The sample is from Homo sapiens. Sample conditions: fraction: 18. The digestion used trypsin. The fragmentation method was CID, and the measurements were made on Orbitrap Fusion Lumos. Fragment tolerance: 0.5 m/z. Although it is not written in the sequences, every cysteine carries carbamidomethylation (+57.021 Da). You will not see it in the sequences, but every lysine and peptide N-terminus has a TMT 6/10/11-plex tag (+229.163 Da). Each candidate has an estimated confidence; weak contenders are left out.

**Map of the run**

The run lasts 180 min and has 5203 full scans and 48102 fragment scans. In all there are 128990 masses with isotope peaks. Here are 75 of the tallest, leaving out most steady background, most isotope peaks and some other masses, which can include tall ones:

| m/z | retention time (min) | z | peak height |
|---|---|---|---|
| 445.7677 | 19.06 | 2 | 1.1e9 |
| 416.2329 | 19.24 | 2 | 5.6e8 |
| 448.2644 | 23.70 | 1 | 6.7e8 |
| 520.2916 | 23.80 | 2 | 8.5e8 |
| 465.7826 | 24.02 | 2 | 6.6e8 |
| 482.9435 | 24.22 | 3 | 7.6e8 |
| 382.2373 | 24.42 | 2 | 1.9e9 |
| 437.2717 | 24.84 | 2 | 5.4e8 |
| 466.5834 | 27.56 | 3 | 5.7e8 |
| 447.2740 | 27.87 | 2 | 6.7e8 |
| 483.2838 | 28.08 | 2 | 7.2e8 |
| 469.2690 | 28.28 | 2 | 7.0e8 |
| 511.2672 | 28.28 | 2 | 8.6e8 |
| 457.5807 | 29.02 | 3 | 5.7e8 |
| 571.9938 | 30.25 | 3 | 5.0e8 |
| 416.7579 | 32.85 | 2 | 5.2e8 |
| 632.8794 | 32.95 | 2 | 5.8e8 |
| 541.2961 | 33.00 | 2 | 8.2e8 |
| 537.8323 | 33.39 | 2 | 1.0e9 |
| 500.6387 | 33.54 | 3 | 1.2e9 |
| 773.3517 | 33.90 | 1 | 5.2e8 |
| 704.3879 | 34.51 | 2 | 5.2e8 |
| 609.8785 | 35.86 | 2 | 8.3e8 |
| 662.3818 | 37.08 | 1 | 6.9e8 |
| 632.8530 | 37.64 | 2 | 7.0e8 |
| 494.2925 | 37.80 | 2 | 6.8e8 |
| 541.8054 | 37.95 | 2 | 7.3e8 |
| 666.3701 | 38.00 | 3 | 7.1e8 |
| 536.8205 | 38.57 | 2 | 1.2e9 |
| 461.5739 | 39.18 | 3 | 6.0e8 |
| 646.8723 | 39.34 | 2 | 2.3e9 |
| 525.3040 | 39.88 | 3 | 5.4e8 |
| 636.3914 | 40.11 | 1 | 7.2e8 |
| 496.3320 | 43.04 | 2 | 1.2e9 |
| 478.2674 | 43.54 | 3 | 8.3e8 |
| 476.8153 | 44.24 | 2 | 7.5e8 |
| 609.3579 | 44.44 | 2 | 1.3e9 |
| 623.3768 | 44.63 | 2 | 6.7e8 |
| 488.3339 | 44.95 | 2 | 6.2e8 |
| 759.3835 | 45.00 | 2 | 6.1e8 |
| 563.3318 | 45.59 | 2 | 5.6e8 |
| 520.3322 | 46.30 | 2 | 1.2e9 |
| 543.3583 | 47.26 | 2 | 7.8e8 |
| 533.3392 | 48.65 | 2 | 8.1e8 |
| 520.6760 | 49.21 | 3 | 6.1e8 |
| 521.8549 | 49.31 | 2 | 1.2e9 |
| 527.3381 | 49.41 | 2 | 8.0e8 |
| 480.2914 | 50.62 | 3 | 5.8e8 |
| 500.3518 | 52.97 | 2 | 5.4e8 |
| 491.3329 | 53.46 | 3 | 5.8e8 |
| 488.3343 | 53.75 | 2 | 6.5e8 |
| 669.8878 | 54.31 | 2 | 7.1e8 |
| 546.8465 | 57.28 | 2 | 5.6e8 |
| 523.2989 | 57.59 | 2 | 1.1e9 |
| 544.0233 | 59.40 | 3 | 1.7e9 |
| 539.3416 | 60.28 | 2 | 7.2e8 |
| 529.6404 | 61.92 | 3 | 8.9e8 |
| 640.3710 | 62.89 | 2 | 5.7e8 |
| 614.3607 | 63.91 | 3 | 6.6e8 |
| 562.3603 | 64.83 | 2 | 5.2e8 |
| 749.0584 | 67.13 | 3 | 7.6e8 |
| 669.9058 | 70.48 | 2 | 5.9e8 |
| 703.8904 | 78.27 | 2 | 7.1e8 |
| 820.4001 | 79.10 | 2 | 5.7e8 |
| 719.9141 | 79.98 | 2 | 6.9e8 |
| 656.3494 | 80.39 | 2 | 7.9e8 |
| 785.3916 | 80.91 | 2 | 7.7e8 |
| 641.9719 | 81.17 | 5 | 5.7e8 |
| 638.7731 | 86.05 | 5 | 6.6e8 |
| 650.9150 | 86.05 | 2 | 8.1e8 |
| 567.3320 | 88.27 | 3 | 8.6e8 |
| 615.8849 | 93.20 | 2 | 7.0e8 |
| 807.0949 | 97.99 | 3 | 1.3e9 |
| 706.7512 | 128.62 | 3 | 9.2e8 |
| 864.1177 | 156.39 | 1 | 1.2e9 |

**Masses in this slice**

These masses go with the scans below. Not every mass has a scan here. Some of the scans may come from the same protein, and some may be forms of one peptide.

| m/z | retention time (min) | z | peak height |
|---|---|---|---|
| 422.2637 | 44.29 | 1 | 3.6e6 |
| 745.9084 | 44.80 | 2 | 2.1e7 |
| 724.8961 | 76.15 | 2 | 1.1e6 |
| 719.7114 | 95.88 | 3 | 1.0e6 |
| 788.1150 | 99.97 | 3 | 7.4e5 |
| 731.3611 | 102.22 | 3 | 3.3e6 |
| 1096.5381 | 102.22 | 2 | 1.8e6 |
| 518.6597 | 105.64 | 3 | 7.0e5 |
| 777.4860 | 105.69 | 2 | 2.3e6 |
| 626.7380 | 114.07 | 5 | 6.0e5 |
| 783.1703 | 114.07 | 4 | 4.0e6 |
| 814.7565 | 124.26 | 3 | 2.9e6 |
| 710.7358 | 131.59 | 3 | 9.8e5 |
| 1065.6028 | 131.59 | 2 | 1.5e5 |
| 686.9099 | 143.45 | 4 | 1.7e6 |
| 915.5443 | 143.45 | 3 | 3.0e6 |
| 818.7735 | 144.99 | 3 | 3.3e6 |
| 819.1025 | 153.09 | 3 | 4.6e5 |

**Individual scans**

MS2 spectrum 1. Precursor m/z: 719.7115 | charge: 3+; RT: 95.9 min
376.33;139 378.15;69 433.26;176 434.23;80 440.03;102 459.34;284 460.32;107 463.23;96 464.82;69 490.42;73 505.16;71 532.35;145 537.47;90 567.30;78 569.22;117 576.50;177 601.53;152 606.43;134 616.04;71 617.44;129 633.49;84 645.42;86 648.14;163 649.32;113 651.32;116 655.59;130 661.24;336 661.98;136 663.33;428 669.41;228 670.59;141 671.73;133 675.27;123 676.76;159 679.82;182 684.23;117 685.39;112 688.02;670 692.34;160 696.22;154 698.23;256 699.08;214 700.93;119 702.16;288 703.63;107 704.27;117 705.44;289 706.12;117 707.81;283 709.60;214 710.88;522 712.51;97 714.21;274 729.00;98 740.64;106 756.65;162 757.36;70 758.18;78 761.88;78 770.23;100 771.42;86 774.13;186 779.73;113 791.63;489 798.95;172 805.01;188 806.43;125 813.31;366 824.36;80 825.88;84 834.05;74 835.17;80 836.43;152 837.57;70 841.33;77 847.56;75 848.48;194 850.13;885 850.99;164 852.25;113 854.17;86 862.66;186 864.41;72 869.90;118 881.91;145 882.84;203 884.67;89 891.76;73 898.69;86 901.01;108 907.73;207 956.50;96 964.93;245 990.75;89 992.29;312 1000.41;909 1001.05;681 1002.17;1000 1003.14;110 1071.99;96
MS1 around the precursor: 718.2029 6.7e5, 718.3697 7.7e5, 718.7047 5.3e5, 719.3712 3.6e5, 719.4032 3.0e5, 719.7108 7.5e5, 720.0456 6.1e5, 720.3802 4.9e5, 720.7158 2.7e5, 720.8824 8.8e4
Interpreted peaks: [(376.33, "y1 +K"), (463.23, "y2 +S"), (576.50, "y3 +L"), (705.44, "y4 +E"), (836.43, "y5 +M"), (806.43, "y14^2"), (850.13, "y15^2 +S"), (907.73, "y16^2 +D"), (459.34, "b2 +ND"), (645.42, "b4 +SV"), (661.24, "b12^2"), (791.63, "b14^2 +ME"), (891.76, "b16^2 +LS"), (460.32, "b2 M+1"), (837.57, "y5 M+1")]
Matches: {"NDSVVAGGGAIEMELSK plus a sodium ion in place of a proton (+21.982 Da), site not determined": "90%"}

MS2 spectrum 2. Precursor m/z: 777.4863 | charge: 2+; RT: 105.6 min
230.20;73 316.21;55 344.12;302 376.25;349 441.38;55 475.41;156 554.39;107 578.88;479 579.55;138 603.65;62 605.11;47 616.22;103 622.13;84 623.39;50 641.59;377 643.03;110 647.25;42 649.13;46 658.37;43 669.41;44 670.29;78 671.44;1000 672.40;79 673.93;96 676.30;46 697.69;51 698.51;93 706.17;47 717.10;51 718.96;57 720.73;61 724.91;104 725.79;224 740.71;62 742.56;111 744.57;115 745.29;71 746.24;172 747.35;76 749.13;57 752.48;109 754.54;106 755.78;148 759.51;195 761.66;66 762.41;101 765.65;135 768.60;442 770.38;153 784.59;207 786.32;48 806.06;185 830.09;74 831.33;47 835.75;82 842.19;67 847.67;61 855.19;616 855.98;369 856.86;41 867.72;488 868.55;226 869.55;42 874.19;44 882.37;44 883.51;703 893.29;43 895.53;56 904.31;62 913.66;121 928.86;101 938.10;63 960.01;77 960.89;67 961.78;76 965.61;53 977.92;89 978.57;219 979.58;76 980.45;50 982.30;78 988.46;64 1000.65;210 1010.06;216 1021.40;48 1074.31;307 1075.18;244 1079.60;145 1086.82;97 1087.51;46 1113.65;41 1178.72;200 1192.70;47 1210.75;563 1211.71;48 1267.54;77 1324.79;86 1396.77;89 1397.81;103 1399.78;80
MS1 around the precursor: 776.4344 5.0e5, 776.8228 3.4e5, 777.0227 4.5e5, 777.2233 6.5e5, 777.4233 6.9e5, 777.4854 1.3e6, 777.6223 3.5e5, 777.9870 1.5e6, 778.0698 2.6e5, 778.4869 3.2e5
Interpreted peaks: [(376.25, "y1 +K"), (475.41, "y2 +V"), (671.44, "y4 +PV"), (784.59, "y5 +L"), (913.66, "y6 +E"), (1000.65, "y7 +S"), (1113.65, "y8 +L"), (1210.75, "y9 +P"), (344.12, "b1 +N"), (441.38, "b2 +P"), (554.39, "b3 +L"), (770.38, "b5 +SE"), (883.51, "b6 +L"), (1079.60, "b8 +PV"), (1178.72, "b9 +V"), (895.53, "y6-H2O"), (1192.70, "y9-H2O"), (623.39, "b4-H2O"), (752.48, "b5-H2O"), (316.21, "a1"), (768.60, "precursor-H2O^2"), (672.40, "y4 M+1"), (1211.71, "y9 M+1")]
Matches: {"NPLSELPVVK": "99%"}

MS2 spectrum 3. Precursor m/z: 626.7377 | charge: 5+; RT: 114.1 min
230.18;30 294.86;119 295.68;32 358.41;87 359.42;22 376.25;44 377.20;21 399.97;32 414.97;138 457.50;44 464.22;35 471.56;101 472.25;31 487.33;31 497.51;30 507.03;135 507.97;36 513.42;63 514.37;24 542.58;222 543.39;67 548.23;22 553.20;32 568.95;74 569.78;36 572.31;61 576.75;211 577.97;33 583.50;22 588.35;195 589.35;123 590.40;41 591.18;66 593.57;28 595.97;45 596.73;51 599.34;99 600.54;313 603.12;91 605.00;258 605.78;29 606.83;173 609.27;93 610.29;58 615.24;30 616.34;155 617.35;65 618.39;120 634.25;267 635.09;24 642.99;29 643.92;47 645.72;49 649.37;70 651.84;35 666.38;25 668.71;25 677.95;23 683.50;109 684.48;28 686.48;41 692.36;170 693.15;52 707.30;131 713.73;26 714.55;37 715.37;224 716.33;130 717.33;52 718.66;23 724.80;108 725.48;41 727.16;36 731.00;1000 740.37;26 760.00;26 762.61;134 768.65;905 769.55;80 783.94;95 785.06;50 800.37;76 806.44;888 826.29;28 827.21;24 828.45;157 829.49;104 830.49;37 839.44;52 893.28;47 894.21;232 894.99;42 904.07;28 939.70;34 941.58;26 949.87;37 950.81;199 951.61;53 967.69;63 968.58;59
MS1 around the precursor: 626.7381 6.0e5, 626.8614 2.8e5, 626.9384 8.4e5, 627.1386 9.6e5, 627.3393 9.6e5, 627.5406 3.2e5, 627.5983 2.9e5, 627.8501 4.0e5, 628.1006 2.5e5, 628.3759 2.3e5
Interpreted peaks: [(376.25, "y1 +K"), (513.42, "y2 +H"), (507.03, "y6^2"), (542.58, "y7^2 +A"), (783.94, "y12^2"), (487.33, "b2 +EQ"), (616.34, "b3 +E"), (715.37, "b4 +V"), (828.45, "b5 +L"), (941.58, "b6 +I"), (600.54, "y14-H2O^3"), (588.35, "a3"), (599.34, "b3-NH3 or y8^2"), (692.36, "y16^3 or y10^2"), (514.37, "y2 M+1"), (617.35, "b3 M+1"), (716.33, "b4 M+1"), (829.49, "b5 M+1")]
Matches: {"EQEVLIDEQLHSPEGLAVDWVHK": "99%"}

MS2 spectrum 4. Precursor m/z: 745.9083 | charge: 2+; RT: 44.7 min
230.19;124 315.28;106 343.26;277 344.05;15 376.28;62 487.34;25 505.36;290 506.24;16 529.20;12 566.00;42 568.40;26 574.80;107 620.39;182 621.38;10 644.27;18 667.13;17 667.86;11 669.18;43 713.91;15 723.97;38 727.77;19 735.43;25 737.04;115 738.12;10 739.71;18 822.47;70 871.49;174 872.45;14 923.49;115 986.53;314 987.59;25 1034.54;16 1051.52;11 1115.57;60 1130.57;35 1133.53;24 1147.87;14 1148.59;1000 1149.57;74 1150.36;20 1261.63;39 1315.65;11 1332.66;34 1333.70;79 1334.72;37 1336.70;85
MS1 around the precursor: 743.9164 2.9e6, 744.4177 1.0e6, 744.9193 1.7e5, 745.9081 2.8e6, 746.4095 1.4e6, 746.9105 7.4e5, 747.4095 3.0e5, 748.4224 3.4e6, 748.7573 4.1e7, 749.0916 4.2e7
Interpreted peaks: [(376.28, "y1 +K"), (505.36, "y2 +E"), (620.39, "y3 +D"), (735.43, "y4 +D"), (822.47, "y5 +S"), (923.49, "y6 +T"), (1148.59, "y8 +PQ"), (574.80, "y8^2"), (343.26, "b1 +L"), (568.40, "b3 +PQ"), (871.49, "b6 +TSD"), (986.53, "b7 +D"), (1115.57, "b8 +E"), (487.34, "y2-H2O"), (1130.57, "y8-H2O"), (566.00, "y8-H2O^2"), (315.28, "a1"), (737.04, "precursor-H2O^2"), (506.24, "y2 M+1"), (621.38, "y3 M+1"), (872.45, "b6 M+1"), (987.59, "b7 M+1"), (1149.57, "y8 M+1")]
Matches: {"LPQTSDDEK": "99%"}

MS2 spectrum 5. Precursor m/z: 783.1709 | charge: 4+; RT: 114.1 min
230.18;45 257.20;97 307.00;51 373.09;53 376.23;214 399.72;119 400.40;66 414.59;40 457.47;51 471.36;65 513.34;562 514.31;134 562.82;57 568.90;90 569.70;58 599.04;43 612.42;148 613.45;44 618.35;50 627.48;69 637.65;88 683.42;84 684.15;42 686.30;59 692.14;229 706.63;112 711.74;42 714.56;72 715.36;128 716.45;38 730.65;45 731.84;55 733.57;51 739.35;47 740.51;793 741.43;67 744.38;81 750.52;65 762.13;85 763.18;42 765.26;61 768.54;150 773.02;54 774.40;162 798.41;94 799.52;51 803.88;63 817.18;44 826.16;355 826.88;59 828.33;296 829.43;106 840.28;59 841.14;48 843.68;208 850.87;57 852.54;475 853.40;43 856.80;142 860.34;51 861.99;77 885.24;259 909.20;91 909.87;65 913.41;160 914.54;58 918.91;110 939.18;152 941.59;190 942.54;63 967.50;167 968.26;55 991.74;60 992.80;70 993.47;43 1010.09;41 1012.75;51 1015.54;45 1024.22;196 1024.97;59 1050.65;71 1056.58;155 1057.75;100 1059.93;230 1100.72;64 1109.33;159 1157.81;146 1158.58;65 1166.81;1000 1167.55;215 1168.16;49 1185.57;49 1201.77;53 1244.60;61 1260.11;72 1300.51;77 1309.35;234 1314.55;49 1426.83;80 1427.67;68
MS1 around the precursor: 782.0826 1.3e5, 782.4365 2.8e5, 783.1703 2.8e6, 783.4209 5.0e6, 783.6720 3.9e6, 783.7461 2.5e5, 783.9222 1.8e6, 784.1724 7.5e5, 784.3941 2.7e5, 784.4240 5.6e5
The same neutral mass as scan 3, in a different charge state and at about the same time. Recurring here: scan 3's b4, b5, b6, y1 and y2.
Interpreted peaks: [(376.23, "y1 +K"), (513.34, "y2 +H"), (257.20, "y2^2"), (612.42, "y3 +V"), (798.41, "y4 +W"), (399.72, "y4^2"), (740.51, "y11^2"), (852.54, "y13^2 +HS"), (568.90, "y13^3"), (909.20, "y14^2 +L"), (715.36, "b4"), (828.33, "b5 +L"), (941.59, "b6 +I"), (1056.58, "b7 +D"), (1185.57, "b8 +E"), (1426.83, "b10 +QL"), (826.16, "b12^2 +HS"), (939.18, "b14^2 +PE"), (967.50, "b15^2 +G"), (1024.22, "b16^2 +L"), (1059.93, "b17^2 +A"), (1109.33, "b18^2 +V"), (1166.81, "b19^2 +D"), (1309.35, "b21^2 +WV"), (843.68, "y13-H2O^2"), (1167.55, "b8-H2O"), (1157.81, "b19-H2O^2"), (692.14, "y16^3 or y10^2"), (514.31, "y2 M+1"), (613.45, "y3 M+1"), (716.45, "b4 M+1"), (799.52, "y4 M+1"), (829.43, "b5 M+1"), (942.54, "b6 M+1"), (1057.75, "b7 M+1"), (1427.67, "b10 M+1")]
Matches: {"EQEVLIDEQLHSPEGLAVDWVHK": "99%"}

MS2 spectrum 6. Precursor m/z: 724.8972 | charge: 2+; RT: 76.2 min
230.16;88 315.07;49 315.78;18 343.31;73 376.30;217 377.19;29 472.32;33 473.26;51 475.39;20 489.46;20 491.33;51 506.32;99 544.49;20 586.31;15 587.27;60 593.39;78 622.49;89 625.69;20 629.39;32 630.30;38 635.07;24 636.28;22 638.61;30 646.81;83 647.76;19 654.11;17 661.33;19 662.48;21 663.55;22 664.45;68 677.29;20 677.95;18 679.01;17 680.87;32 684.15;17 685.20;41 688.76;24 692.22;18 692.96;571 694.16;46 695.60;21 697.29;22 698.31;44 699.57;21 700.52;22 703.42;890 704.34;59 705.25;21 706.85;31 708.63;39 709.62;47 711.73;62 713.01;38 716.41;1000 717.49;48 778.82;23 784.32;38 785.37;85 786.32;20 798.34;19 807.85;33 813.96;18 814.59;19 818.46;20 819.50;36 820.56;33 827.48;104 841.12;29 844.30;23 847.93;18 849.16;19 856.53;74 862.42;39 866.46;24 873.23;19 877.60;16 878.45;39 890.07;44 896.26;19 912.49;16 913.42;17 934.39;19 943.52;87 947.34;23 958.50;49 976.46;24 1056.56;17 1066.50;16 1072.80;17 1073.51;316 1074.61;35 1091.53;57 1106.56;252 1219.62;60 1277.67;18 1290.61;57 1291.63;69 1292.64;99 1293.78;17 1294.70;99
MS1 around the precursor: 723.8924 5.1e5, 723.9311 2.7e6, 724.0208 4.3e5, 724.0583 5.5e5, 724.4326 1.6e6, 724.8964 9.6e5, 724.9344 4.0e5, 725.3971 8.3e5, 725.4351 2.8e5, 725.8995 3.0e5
Interpreted peaks: [(376.30, "y1 +K"), (491.33, "y2 +D"), (622.49, "y3 +M"), (785.37, "y4 +Y"), (856.53, "y5 +A"), (943.52, "y6 +S"), (472.32, "y6^2"), (1106.56, "y7 +Y"), (343.31, "b1 +I"), (506.32, "b2 +Y"), (593.39, "b3 +S"), (664.45, "b4 +A"), (827.48, "b5 +Y"), (958.50, "b6 +M"), (1073.51, "b7 +D"), (473.26, "y2-H2O"), (377.19, "y1 M+1"), (786.32, "y4 M+1"), (1074.61, "b7 M+1")]
Matches: {"IYSAYMDK": "99%"}

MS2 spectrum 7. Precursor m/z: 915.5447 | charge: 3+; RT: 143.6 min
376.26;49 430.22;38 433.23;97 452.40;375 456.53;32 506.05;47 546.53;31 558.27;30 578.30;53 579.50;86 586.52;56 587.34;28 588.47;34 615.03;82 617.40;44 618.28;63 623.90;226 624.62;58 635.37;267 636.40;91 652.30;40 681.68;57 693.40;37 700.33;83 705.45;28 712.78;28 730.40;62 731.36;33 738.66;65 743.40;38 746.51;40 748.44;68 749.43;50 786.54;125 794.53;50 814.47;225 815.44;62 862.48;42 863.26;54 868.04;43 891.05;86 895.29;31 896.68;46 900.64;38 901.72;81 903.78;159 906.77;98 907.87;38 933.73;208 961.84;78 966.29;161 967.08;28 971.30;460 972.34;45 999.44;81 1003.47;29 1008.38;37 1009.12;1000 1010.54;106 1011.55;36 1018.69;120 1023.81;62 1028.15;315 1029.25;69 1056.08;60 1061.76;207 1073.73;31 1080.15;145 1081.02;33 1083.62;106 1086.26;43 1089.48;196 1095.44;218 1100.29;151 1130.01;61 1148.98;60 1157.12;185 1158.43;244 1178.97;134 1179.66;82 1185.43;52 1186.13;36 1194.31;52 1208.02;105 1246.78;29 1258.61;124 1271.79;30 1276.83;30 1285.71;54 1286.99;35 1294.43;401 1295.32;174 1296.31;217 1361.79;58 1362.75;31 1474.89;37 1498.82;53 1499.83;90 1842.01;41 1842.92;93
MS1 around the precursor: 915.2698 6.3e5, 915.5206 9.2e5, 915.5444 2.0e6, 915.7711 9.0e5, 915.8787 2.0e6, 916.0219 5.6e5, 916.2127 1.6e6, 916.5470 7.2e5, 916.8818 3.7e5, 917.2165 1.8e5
Interpreted peaks: [(376.26, "y1 +K"), (433.23, "y2 +G"), (546.53, "y3 +L"), (903.78, "y4 +K"), (452.40, "y4^2"), (1018.69, "y5 +D"), (1246.78, "y7 +EV"), (623.90, "y7^2"), (1361.79, "y8 +D"), (1474.89, "y9 +L"), (794.53, "y10^2 +L"), (868.04, "y11^2 +F"), (966.29, "y13^2 +PV"), (1080.15, "y15^2 +NN"), (1158.43, "y17^2 +GV"), (1208.02, "y18^2 +V"), (430.22, "b2 +TV"), (586.52, "b4 +GV"), (700.33, "b5 +N"), (1010.54, "b8 +NPV"), (579.50, "b9^2 +F"), (1498.82, "b12 +LLD"), (1842.01, "b15 +EVD"), (1100.29, "b16^2 +K"), (1157.12, "b17^2 +L"), (1185.43, "b18^2 +G"), (814.47, "b6 or b13^2"), (587.34, "b4 M+1"), (1011.55, "b8 M+1"), (1362.75, "y8 M+1")]
Matches: {"TVGVNNPVFLLDEVDKLGK": "99%"}

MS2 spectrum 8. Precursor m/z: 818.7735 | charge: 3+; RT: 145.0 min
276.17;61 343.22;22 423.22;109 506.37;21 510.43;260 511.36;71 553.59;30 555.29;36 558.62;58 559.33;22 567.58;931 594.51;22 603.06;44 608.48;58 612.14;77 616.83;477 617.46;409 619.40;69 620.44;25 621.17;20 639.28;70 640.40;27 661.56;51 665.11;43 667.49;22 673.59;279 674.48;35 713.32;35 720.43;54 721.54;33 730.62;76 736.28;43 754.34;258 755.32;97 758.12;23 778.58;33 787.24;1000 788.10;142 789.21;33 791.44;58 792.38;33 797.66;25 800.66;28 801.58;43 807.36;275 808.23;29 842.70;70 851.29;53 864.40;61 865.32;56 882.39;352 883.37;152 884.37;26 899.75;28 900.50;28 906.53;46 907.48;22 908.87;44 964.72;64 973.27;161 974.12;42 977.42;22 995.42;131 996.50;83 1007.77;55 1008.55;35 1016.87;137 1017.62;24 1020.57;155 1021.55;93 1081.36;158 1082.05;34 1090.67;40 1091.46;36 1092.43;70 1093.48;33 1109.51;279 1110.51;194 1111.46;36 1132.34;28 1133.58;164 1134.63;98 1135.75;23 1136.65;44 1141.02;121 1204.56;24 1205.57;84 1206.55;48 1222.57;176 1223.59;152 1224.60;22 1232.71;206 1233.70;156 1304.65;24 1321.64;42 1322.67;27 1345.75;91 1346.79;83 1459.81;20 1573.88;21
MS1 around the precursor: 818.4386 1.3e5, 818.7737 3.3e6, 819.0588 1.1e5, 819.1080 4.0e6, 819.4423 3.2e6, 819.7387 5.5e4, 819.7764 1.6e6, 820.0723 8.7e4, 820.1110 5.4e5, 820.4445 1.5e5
Interpreted peaks: [(276.17, "y2 +TR"), (423.22, "y3 +F"), (639.28, "y5 +ES"), (754.34, "y6 +D"), (882.39, "y7 +Q"), (995.42, "y8 +L"), (1109.51, "y9 +N"), (555.29, "y9^2"), (1222.57, "y10 +L"), (1321.64, "y11 +V"), (661.56, "y11^2"), (343.22, "b1 +I"), (506.37, "b2 +Y"), (619.40, "b3 +L"), (720.43, "b4 +T"), (791.44, "b5 +A"), (906.53, "b6 +D"), (1020.57, "b7 +N"), (1133.58, "b8 +L"), (567.58, "b8^2"), (1232.71, "b9 +V"), (616.83, "b9^2"), (1345.75, "b10 +L"), (673.59, "b10^2"), (1459.81, "b11 +N"), (787.24, "b12^2 +L"), (973.27, "b15^2 +QDE"), (1016.87, "b16^2 +S"), (1141.02, "b18^2 +FT"), (736.28, "y6-H2O"), (864.40, "y7-H2O"), (977.42, "y8-H2O"), (1205.57, "y10-NH3"), (1304.65, "y11-NH3"), (1081.36, "b17-H2O^2"), (620.44, "b3 M+1"), (640.40, "y5 M+1"), (755.32, "y6 M+1"), (792.38, "b5 M+1"), (883.37, "y7 M+1"), (907.48, "b6 M+1"), (996.50, "y8 M+1"), (1021.55, "b7 M+1"), (1110.51, "y9 M+1"), (1134.63, "b8 M+1"), (1206.55, "y10-NH3 M+1"), (1223.59, "y10 M+1"), (1233.70, "b9 M+1"), (1322.67, "y11 M+1"), (1346.79, "b10 M+1")]
Matches: {"IYLTADNLVLNLQDESFTR": "99%"}

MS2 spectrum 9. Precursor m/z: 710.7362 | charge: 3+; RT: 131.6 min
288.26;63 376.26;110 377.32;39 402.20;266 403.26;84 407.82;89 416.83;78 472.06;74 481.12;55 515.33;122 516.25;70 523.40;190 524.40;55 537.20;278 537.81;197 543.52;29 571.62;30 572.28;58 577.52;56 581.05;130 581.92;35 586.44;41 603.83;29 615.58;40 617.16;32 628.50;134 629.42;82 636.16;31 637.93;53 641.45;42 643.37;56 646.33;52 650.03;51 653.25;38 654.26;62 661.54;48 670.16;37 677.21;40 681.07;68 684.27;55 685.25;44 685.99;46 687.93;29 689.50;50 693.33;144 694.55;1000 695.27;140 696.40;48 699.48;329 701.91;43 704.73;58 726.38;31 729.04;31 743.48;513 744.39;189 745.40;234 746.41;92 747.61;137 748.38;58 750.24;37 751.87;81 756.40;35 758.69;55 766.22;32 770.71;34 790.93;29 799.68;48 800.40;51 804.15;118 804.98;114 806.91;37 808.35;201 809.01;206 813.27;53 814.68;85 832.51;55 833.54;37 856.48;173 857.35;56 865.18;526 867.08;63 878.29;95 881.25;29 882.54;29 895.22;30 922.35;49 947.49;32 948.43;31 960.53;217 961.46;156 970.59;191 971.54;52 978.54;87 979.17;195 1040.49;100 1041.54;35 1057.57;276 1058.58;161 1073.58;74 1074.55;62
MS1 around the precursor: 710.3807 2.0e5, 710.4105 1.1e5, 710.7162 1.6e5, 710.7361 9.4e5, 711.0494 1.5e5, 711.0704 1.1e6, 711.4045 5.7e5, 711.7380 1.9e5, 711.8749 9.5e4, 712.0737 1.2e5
Interpreted peaks: [(288.26, "y2 +LR"), (402.20, "y3 +N"), (515.33, "y4 +L"), (628.50, "y5 +L"), (743.48, "y6 +D"), (856.48, "y7 +I"), (970.59, "y8 +N"), (1057.57, "y9 +S"), (693.33, "y12^2 +SQI"), (646.33, "b4"), (745.40, "b5 +V"), (832.51, "b6 +S"), (960.53, "b7 +Q"), (1073.58, "b8 +I"), (537.20, "b8^2"), (581.05, "b9^2 +S"), (694.55, "b11^2 +NI"), (751.87, "b12^2 +D"), (808.35, "b13^2 +L"), (865.18, "b14^2 +L"), (978.54, "b16^2 +NL"), (403.26, "y3 M+1"), (744.39, "y6 M+1"), (746.41, "b5 M+1"), (833.54, "b6 M+1"), (857.35, "y7 M+1"), (961.46, "b7 M+1"), (971.54, "y8 M+1"), (1058.58, "y9 M+1"), (1074.55, "b8 M+1")]
Matches: {"TLDSVSQISNIDLLNLR": "99%"}

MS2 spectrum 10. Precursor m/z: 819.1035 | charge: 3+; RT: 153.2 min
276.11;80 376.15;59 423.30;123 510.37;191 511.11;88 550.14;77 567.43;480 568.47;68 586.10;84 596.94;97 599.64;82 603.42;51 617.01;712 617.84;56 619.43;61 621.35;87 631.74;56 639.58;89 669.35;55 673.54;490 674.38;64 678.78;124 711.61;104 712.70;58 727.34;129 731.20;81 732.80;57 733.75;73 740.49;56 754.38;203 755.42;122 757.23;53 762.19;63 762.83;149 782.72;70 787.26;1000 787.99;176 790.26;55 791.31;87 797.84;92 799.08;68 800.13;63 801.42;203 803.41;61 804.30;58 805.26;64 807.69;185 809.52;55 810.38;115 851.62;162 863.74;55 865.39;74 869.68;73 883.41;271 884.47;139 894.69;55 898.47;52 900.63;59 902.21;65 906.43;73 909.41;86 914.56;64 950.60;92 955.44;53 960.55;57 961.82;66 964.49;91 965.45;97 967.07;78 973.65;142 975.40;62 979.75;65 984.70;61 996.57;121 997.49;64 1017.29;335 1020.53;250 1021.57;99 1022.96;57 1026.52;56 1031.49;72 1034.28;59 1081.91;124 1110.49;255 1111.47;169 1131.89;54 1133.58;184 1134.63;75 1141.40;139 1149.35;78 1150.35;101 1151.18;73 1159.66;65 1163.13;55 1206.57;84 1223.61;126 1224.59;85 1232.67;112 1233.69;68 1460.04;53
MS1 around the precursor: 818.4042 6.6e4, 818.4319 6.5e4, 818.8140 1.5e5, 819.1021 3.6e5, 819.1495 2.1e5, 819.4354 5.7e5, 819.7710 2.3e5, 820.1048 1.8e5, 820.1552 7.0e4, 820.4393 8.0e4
Relative to scan 8, the neutral mass is about 0.99 Da heavier. The peaks in common include that scan's b10^2, b12^2, b15^2, b16^2, b18^2, y2, y3 and y6.
Interpreted peaks: [(276.11, "y2 +TR"), (423.30, "y3 +F"), (510.37, "y4 +S"), (754.38, "y6 +DE"), (883.41, "y7 +Q[+0.9840]"), (996.57, "y8 +L"), (1110.49, "y9 +N"), (1223.61, "y10 +L"), (619.43, "b3 +IYL"), (1020.53, "b7"), (1133.58, "b8 +L"), (567.43, "b8^2"), (1232.67, "b9 +V"), (617.01, "b9^2"), (673.54, "b10^2 +L"), (787.26, "b12^2 +NL"), (851.62, "b13^2 +Q[+0.9840]"), (973.65, "b15^2 +DE"), (1017.29, "b16^2 +S"), (1141.40, "b18^2 +FT"), (621.35, "y5-H2O"), (865.39, "y7-H2O"), (1206.57, "y10-NH3"), (964.49, "b15-H2O^2"), (755.42, "y6 M+1"), (884.47, "y7 M+1"), (997.49, "y8 M+1"), (1021.57, "b7 M+1"), (1111.47, "y9 M+1"), (1134.63, "b8 M+1"), (1224.59, "y10 M+1"), (1233.69, "b9 M+1")]
Matches: {"IYLTADNLVLNLQ[+0.9840]DESFTR": "98%"}

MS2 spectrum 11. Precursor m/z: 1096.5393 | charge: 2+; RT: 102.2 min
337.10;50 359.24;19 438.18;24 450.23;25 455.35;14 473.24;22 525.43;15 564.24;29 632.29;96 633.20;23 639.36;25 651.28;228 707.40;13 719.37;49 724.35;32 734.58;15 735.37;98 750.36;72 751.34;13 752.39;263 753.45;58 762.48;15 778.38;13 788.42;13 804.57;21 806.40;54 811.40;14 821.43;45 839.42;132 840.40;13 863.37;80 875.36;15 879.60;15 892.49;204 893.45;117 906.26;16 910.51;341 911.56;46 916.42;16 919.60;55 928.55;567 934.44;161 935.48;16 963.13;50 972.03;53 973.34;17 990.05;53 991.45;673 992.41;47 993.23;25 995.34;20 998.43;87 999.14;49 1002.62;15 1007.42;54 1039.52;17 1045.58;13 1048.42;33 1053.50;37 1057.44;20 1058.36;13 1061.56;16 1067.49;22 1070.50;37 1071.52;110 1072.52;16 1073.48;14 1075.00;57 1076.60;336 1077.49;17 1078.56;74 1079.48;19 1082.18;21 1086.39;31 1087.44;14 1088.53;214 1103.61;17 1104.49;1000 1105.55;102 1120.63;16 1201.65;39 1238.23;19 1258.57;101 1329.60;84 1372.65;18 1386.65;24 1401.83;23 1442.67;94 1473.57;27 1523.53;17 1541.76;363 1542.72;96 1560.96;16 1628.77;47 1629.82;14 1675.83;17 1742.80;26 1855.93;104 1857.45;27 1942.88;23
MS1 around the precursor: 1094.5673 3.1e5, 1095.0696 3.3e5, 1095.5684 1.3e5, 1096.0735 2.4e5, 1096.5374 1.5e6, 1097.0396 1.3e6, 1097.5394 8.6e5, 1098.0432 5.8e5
Interpreted peaks: [(337.10, "y3 +SAC"), (450.23, "y4 +I"), (564.24, "y5 +N"), (651.28, "y6 +S"), (750.36, "y7 +V"), (863.37, "y8 +L"), (1088.53, "y10 +PQ"), (1258.57, "y12 +GI"), (1386.65, "y13 +Q"), (1473.57, "y14 +S"), (632.29, "b4"), (719.37, "b5 +S"), (806.40, "b6 +S"), (934.44, "b7 +Q"), (1104.49, "b9 +GI"), (1329.60, "b11 +PQ"), (1442.67, "b12 +L"), (1541.76, "b13 +V"), (1628.77, "b14 +S"), (1742.80, "b15 +N"), (1855.93, "b16 +I"), (1942.88, "b17 +S"), (1070.50, "y10-H2O"), (1071.52, "y10-NH3"), (1086.39, "b9-H2O"), (991.45, "y9 or b8"), (751.34, "y7 M+1"), (935.48, "b7 M+1"), (1072.52, "y10-NH3 M+1"), (1105.55, "b9 M+1"), (1629.82, "b14 M+1")]
Matches: {"EGTDSSQGIPQLVSNISAC": "99%"}

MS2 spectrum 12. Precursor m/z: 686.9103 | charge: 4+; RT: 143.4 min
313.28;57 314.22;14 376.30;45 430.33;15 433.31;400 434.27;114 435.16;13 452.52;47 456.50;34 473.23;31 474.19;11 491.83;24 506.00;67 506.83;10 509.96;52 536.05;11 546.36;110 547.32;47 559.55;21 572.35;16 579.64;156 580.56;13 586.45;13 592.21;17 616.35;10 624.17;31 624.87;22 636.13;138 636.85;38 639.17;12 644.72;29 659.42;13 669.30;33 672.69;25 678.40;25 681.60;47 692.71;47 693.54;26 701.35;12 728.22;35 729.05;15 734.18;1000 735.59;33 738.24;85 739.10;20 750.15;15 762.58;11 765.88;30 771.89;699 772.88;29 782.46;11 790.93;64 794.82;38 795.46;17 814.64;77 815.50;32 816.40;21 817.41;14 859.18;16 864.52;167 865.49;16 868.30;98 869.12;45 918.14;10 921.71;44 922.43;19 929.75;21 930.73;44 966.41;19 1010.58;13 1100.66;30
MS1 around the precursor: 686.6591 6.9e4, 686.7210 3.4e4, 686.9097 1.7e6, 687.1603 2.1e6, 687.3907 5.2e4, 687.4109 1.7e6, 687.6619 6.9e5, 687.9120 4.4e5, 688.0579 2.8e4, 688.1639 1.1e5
Same neutral mass as scan 7, in a different charge state and at about the same time. Shared peaks include that scan's b9^2, y1, y2, y3 and y11^2.
Interpreted peaks: [(376.30, "y1 +K"), (433.31, "y2 +G"), (546.36, "y3 +L"), (738.24, "y9^2"), (868.30, "y11^2 +FL"), (579.64, "b9^2"), (636.13, "b10^2 +L"), (921.71, "b15^2"), (434.27, "y2 M+1"), (547.32, "y3 M+1")]
Matches: {"TVGVNNPVFLLDEVDKLGK": "99%"}

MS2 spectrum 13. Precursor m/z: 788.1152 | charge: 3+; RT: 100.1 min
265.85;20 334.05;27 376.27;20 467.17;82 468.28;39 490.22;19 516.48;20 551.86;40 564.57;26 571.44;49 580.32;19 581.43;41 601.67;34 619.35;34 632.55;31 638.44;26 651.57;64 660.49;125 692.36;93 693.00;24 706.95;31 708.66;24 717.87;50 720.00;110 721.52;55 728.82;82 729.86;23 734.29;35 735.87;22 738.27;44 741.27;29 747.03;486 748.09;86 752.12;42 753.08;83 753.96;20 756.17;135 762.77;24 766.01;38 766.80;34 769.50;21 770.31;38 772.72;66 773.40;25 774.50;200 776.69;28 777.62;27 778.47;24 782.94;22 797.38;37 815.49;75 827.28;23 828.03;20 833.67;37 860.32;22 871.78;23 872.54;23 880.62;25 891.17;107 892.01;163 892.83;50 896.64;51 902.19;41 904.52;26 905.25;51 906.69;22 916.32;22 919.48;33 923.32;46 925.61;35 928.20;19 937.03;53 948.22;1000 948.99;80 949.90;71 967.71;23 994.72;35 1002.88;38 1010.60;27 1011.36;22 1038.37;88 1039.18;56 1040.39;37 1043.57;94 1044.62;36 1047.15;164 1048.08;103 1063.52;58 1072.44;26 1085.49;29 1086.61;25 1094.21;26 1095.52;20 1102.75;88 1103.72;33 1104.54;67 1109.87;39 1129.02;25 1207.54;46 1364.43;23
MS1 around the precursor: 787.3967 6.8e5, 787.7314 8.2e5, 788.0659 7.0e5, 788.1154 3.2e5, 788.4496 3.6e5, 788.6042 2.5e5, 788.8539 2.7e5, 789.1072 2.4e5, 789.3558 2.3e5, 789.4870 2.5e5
Interpreted peaks: [(376.27, "y1 +K"), (619.35, "y3 +EN"), (660.49, "y7^2"), (774.50, "y9^2 +LD"), (896.64, "y11^2 +ED"), (1010.60, "y13^2 +LD"), (571.44, "b3 +LLD"), (815.49, "b5 +ED"), (1043.57, "b7 +LD"), (872.54, "b11^2"), (692.36, "b8-NH3^2 or b8-H2O^2"), (1044.62, "b7 M+1")]
Matches: {"LLDEDLDKTLEENK": "99%"}

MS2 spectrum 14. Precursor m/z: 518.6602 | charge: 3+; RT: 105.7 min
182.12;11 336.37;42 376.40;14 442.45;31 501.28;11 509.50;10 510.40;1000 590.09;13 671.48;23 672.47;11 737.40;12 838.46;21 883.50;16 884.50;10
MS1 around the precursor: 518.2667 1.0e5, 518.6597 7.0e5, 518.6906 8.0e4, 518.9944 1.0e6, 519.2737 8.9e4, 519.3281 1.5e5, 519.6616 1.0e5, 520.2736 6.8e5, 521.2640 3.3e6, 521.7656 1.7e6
Interpreted peaks: [(671.48, "y4"), (336.37, "y4^2"), (883.50, "b6"), (442.45, "b6^2"), (672.47, "y4 M+1"), (884.50, "b6 M+1")]
Matches: {"NPLSELPVVK": "90%"}

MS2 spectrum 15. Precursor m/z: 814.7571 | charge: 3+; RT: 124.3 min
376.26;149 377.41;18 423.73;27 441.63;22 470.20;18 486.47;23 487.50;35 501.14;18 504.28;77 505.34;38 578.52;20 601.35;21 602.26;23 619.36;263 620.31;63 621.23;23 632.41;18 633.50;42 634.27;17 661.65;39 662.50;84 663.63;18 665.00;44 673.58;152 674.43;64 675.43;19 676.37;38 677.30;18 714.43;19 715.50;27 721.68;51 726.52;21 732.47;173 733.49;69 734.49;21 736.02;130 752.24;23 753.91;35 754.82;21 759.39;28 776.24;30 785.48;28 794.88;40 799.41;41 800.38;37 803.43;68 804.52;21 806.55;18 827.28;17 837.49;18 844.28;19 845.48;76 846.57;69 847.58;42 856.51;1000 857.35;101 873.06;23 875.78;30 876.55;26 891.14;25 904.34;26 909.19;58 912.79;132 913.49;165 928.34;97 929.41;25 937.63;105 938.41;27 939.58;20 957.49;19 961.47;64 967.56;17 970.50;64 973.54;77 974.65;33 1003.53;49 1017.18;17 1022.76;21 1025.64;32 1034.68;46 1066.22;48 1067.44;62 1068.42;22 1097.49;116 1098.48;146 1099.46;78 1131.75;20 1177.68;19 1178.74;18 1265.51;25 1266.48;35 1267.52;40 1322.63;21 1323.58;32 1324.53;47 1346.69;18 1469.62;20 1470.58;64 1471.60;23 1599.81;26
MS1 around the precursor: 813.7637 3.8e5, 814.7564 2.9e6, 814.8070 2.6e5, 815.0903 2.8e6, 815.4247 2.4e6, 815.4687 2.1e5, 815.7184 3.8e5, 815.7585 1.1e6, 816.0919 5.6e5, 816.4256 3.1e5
Interpreted peaks: [(376.26, "y1 +K"), (504.28, "y2 +Q"), (619.36, "y3 +D"), (732.47, "y4 +L"), (845.48, "y5 +L"), (973.54, "y6 +Q"), (1177.68, "y8 +GF"), (673.58, "y10^2 +PA"), (676.37, "b4"), (937.63, "b6 +CT"), (1097.49, "b7 +C"), (1265.51, "b9 +PA"), (1322.63, "b10 +G"), (1469.62, "b11 +F"), (799.41, "b12^2 +Q"), (912.79, "b14^2 +LL"), (601.35, "y3-H2O"), (377.41, "y1 M+1"), (620.31, "y3 M+1"), (677.30, "b4 M+1"), (733.49, "y4 M+1"), (974.65, "y6 M+1"), (1178.74, "y8 M+1")]
Matches: {"IGFECTCPAGFQLLDQK": "99%"}

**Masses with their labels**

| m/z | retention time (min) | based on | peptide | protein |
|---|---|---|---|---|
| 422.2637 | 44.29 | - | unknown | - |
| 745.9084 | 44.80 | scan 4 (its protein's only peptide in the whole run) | LPQTSDDEK | SLIRP (rests on one peptide) |
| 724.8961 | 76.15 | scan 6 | IYSAYMDK | LRP8 |
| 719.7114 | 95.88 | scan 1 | NDSVVAGGGAIEMELSK and a sodium ion in place of a proton (+21.982 Da), position not fixed by the fragments | CCT7 |
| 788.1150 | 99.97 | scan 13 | LLDEDLDKTLEENK | KIF20B |
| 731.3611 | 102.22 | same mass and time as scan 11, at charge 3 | EGTDSSQGIPQLVSNISAC | CCT7 |
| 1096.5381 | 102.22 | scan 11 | EGTDSSQGIPQLVSNISAC | CCT7 |
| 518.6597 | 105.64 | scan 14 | NPLSELPVVK | LRP8 |
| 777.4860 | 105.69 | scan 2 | NPLSELPVVK | LRP8 |
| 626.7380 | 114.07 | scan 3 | EQEVLIDEQLHSPEGLAVDWVHK | LRP8 |
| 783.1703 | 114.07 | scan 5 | EQEVLIDEQLHSPEGLAVDWVHK | LRP8 |
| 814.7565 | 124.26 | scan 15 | IGFECTCPAGFQLLDQK | LRP8 |
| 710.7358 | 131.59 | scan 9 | TLDSVSQISNIDLLNLR | KIF20B |
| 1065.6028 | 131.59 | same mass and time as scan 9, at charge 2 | TLDSVSQISNIDLLNLR | KIF20B |
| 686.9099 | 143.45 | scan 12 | TVGVNNPVFLLDEVDKLGK | LONP2 |
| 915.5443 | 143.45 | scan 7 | TVGVNNPVFLLDEVDKLGK | LONP2 |
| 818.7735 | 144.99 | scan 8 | IYLTADNLVLNLQDESFTR | PHB2 |
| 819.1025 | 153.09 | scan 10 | IYLTADNLVLNLQ[+0.9840]DESFTR | PHB2 |

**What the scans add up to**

- Scans 1 and 11: 2 peptides of T-complex protein 1 subunit eta (CCT7, Q99832). These scans cover residues 11-29 and 402-418 of its 543 residues.
- Scans 2, 3, 5, 6, 14 and 15: 4 peptides of Low-density lipoprotein receptor-related protein 8 (LRP8, Q14114). These scans cover residues 356-372, 474-481, 487-509 and 940-949 of its 963 residues.
- Scans 9 and 13: 2 peptides of Kinesin-like protein KIF20B (KIF20B, Q96Q89). These scans cover residues 552-565 and 994-1010 of its 1820 residues.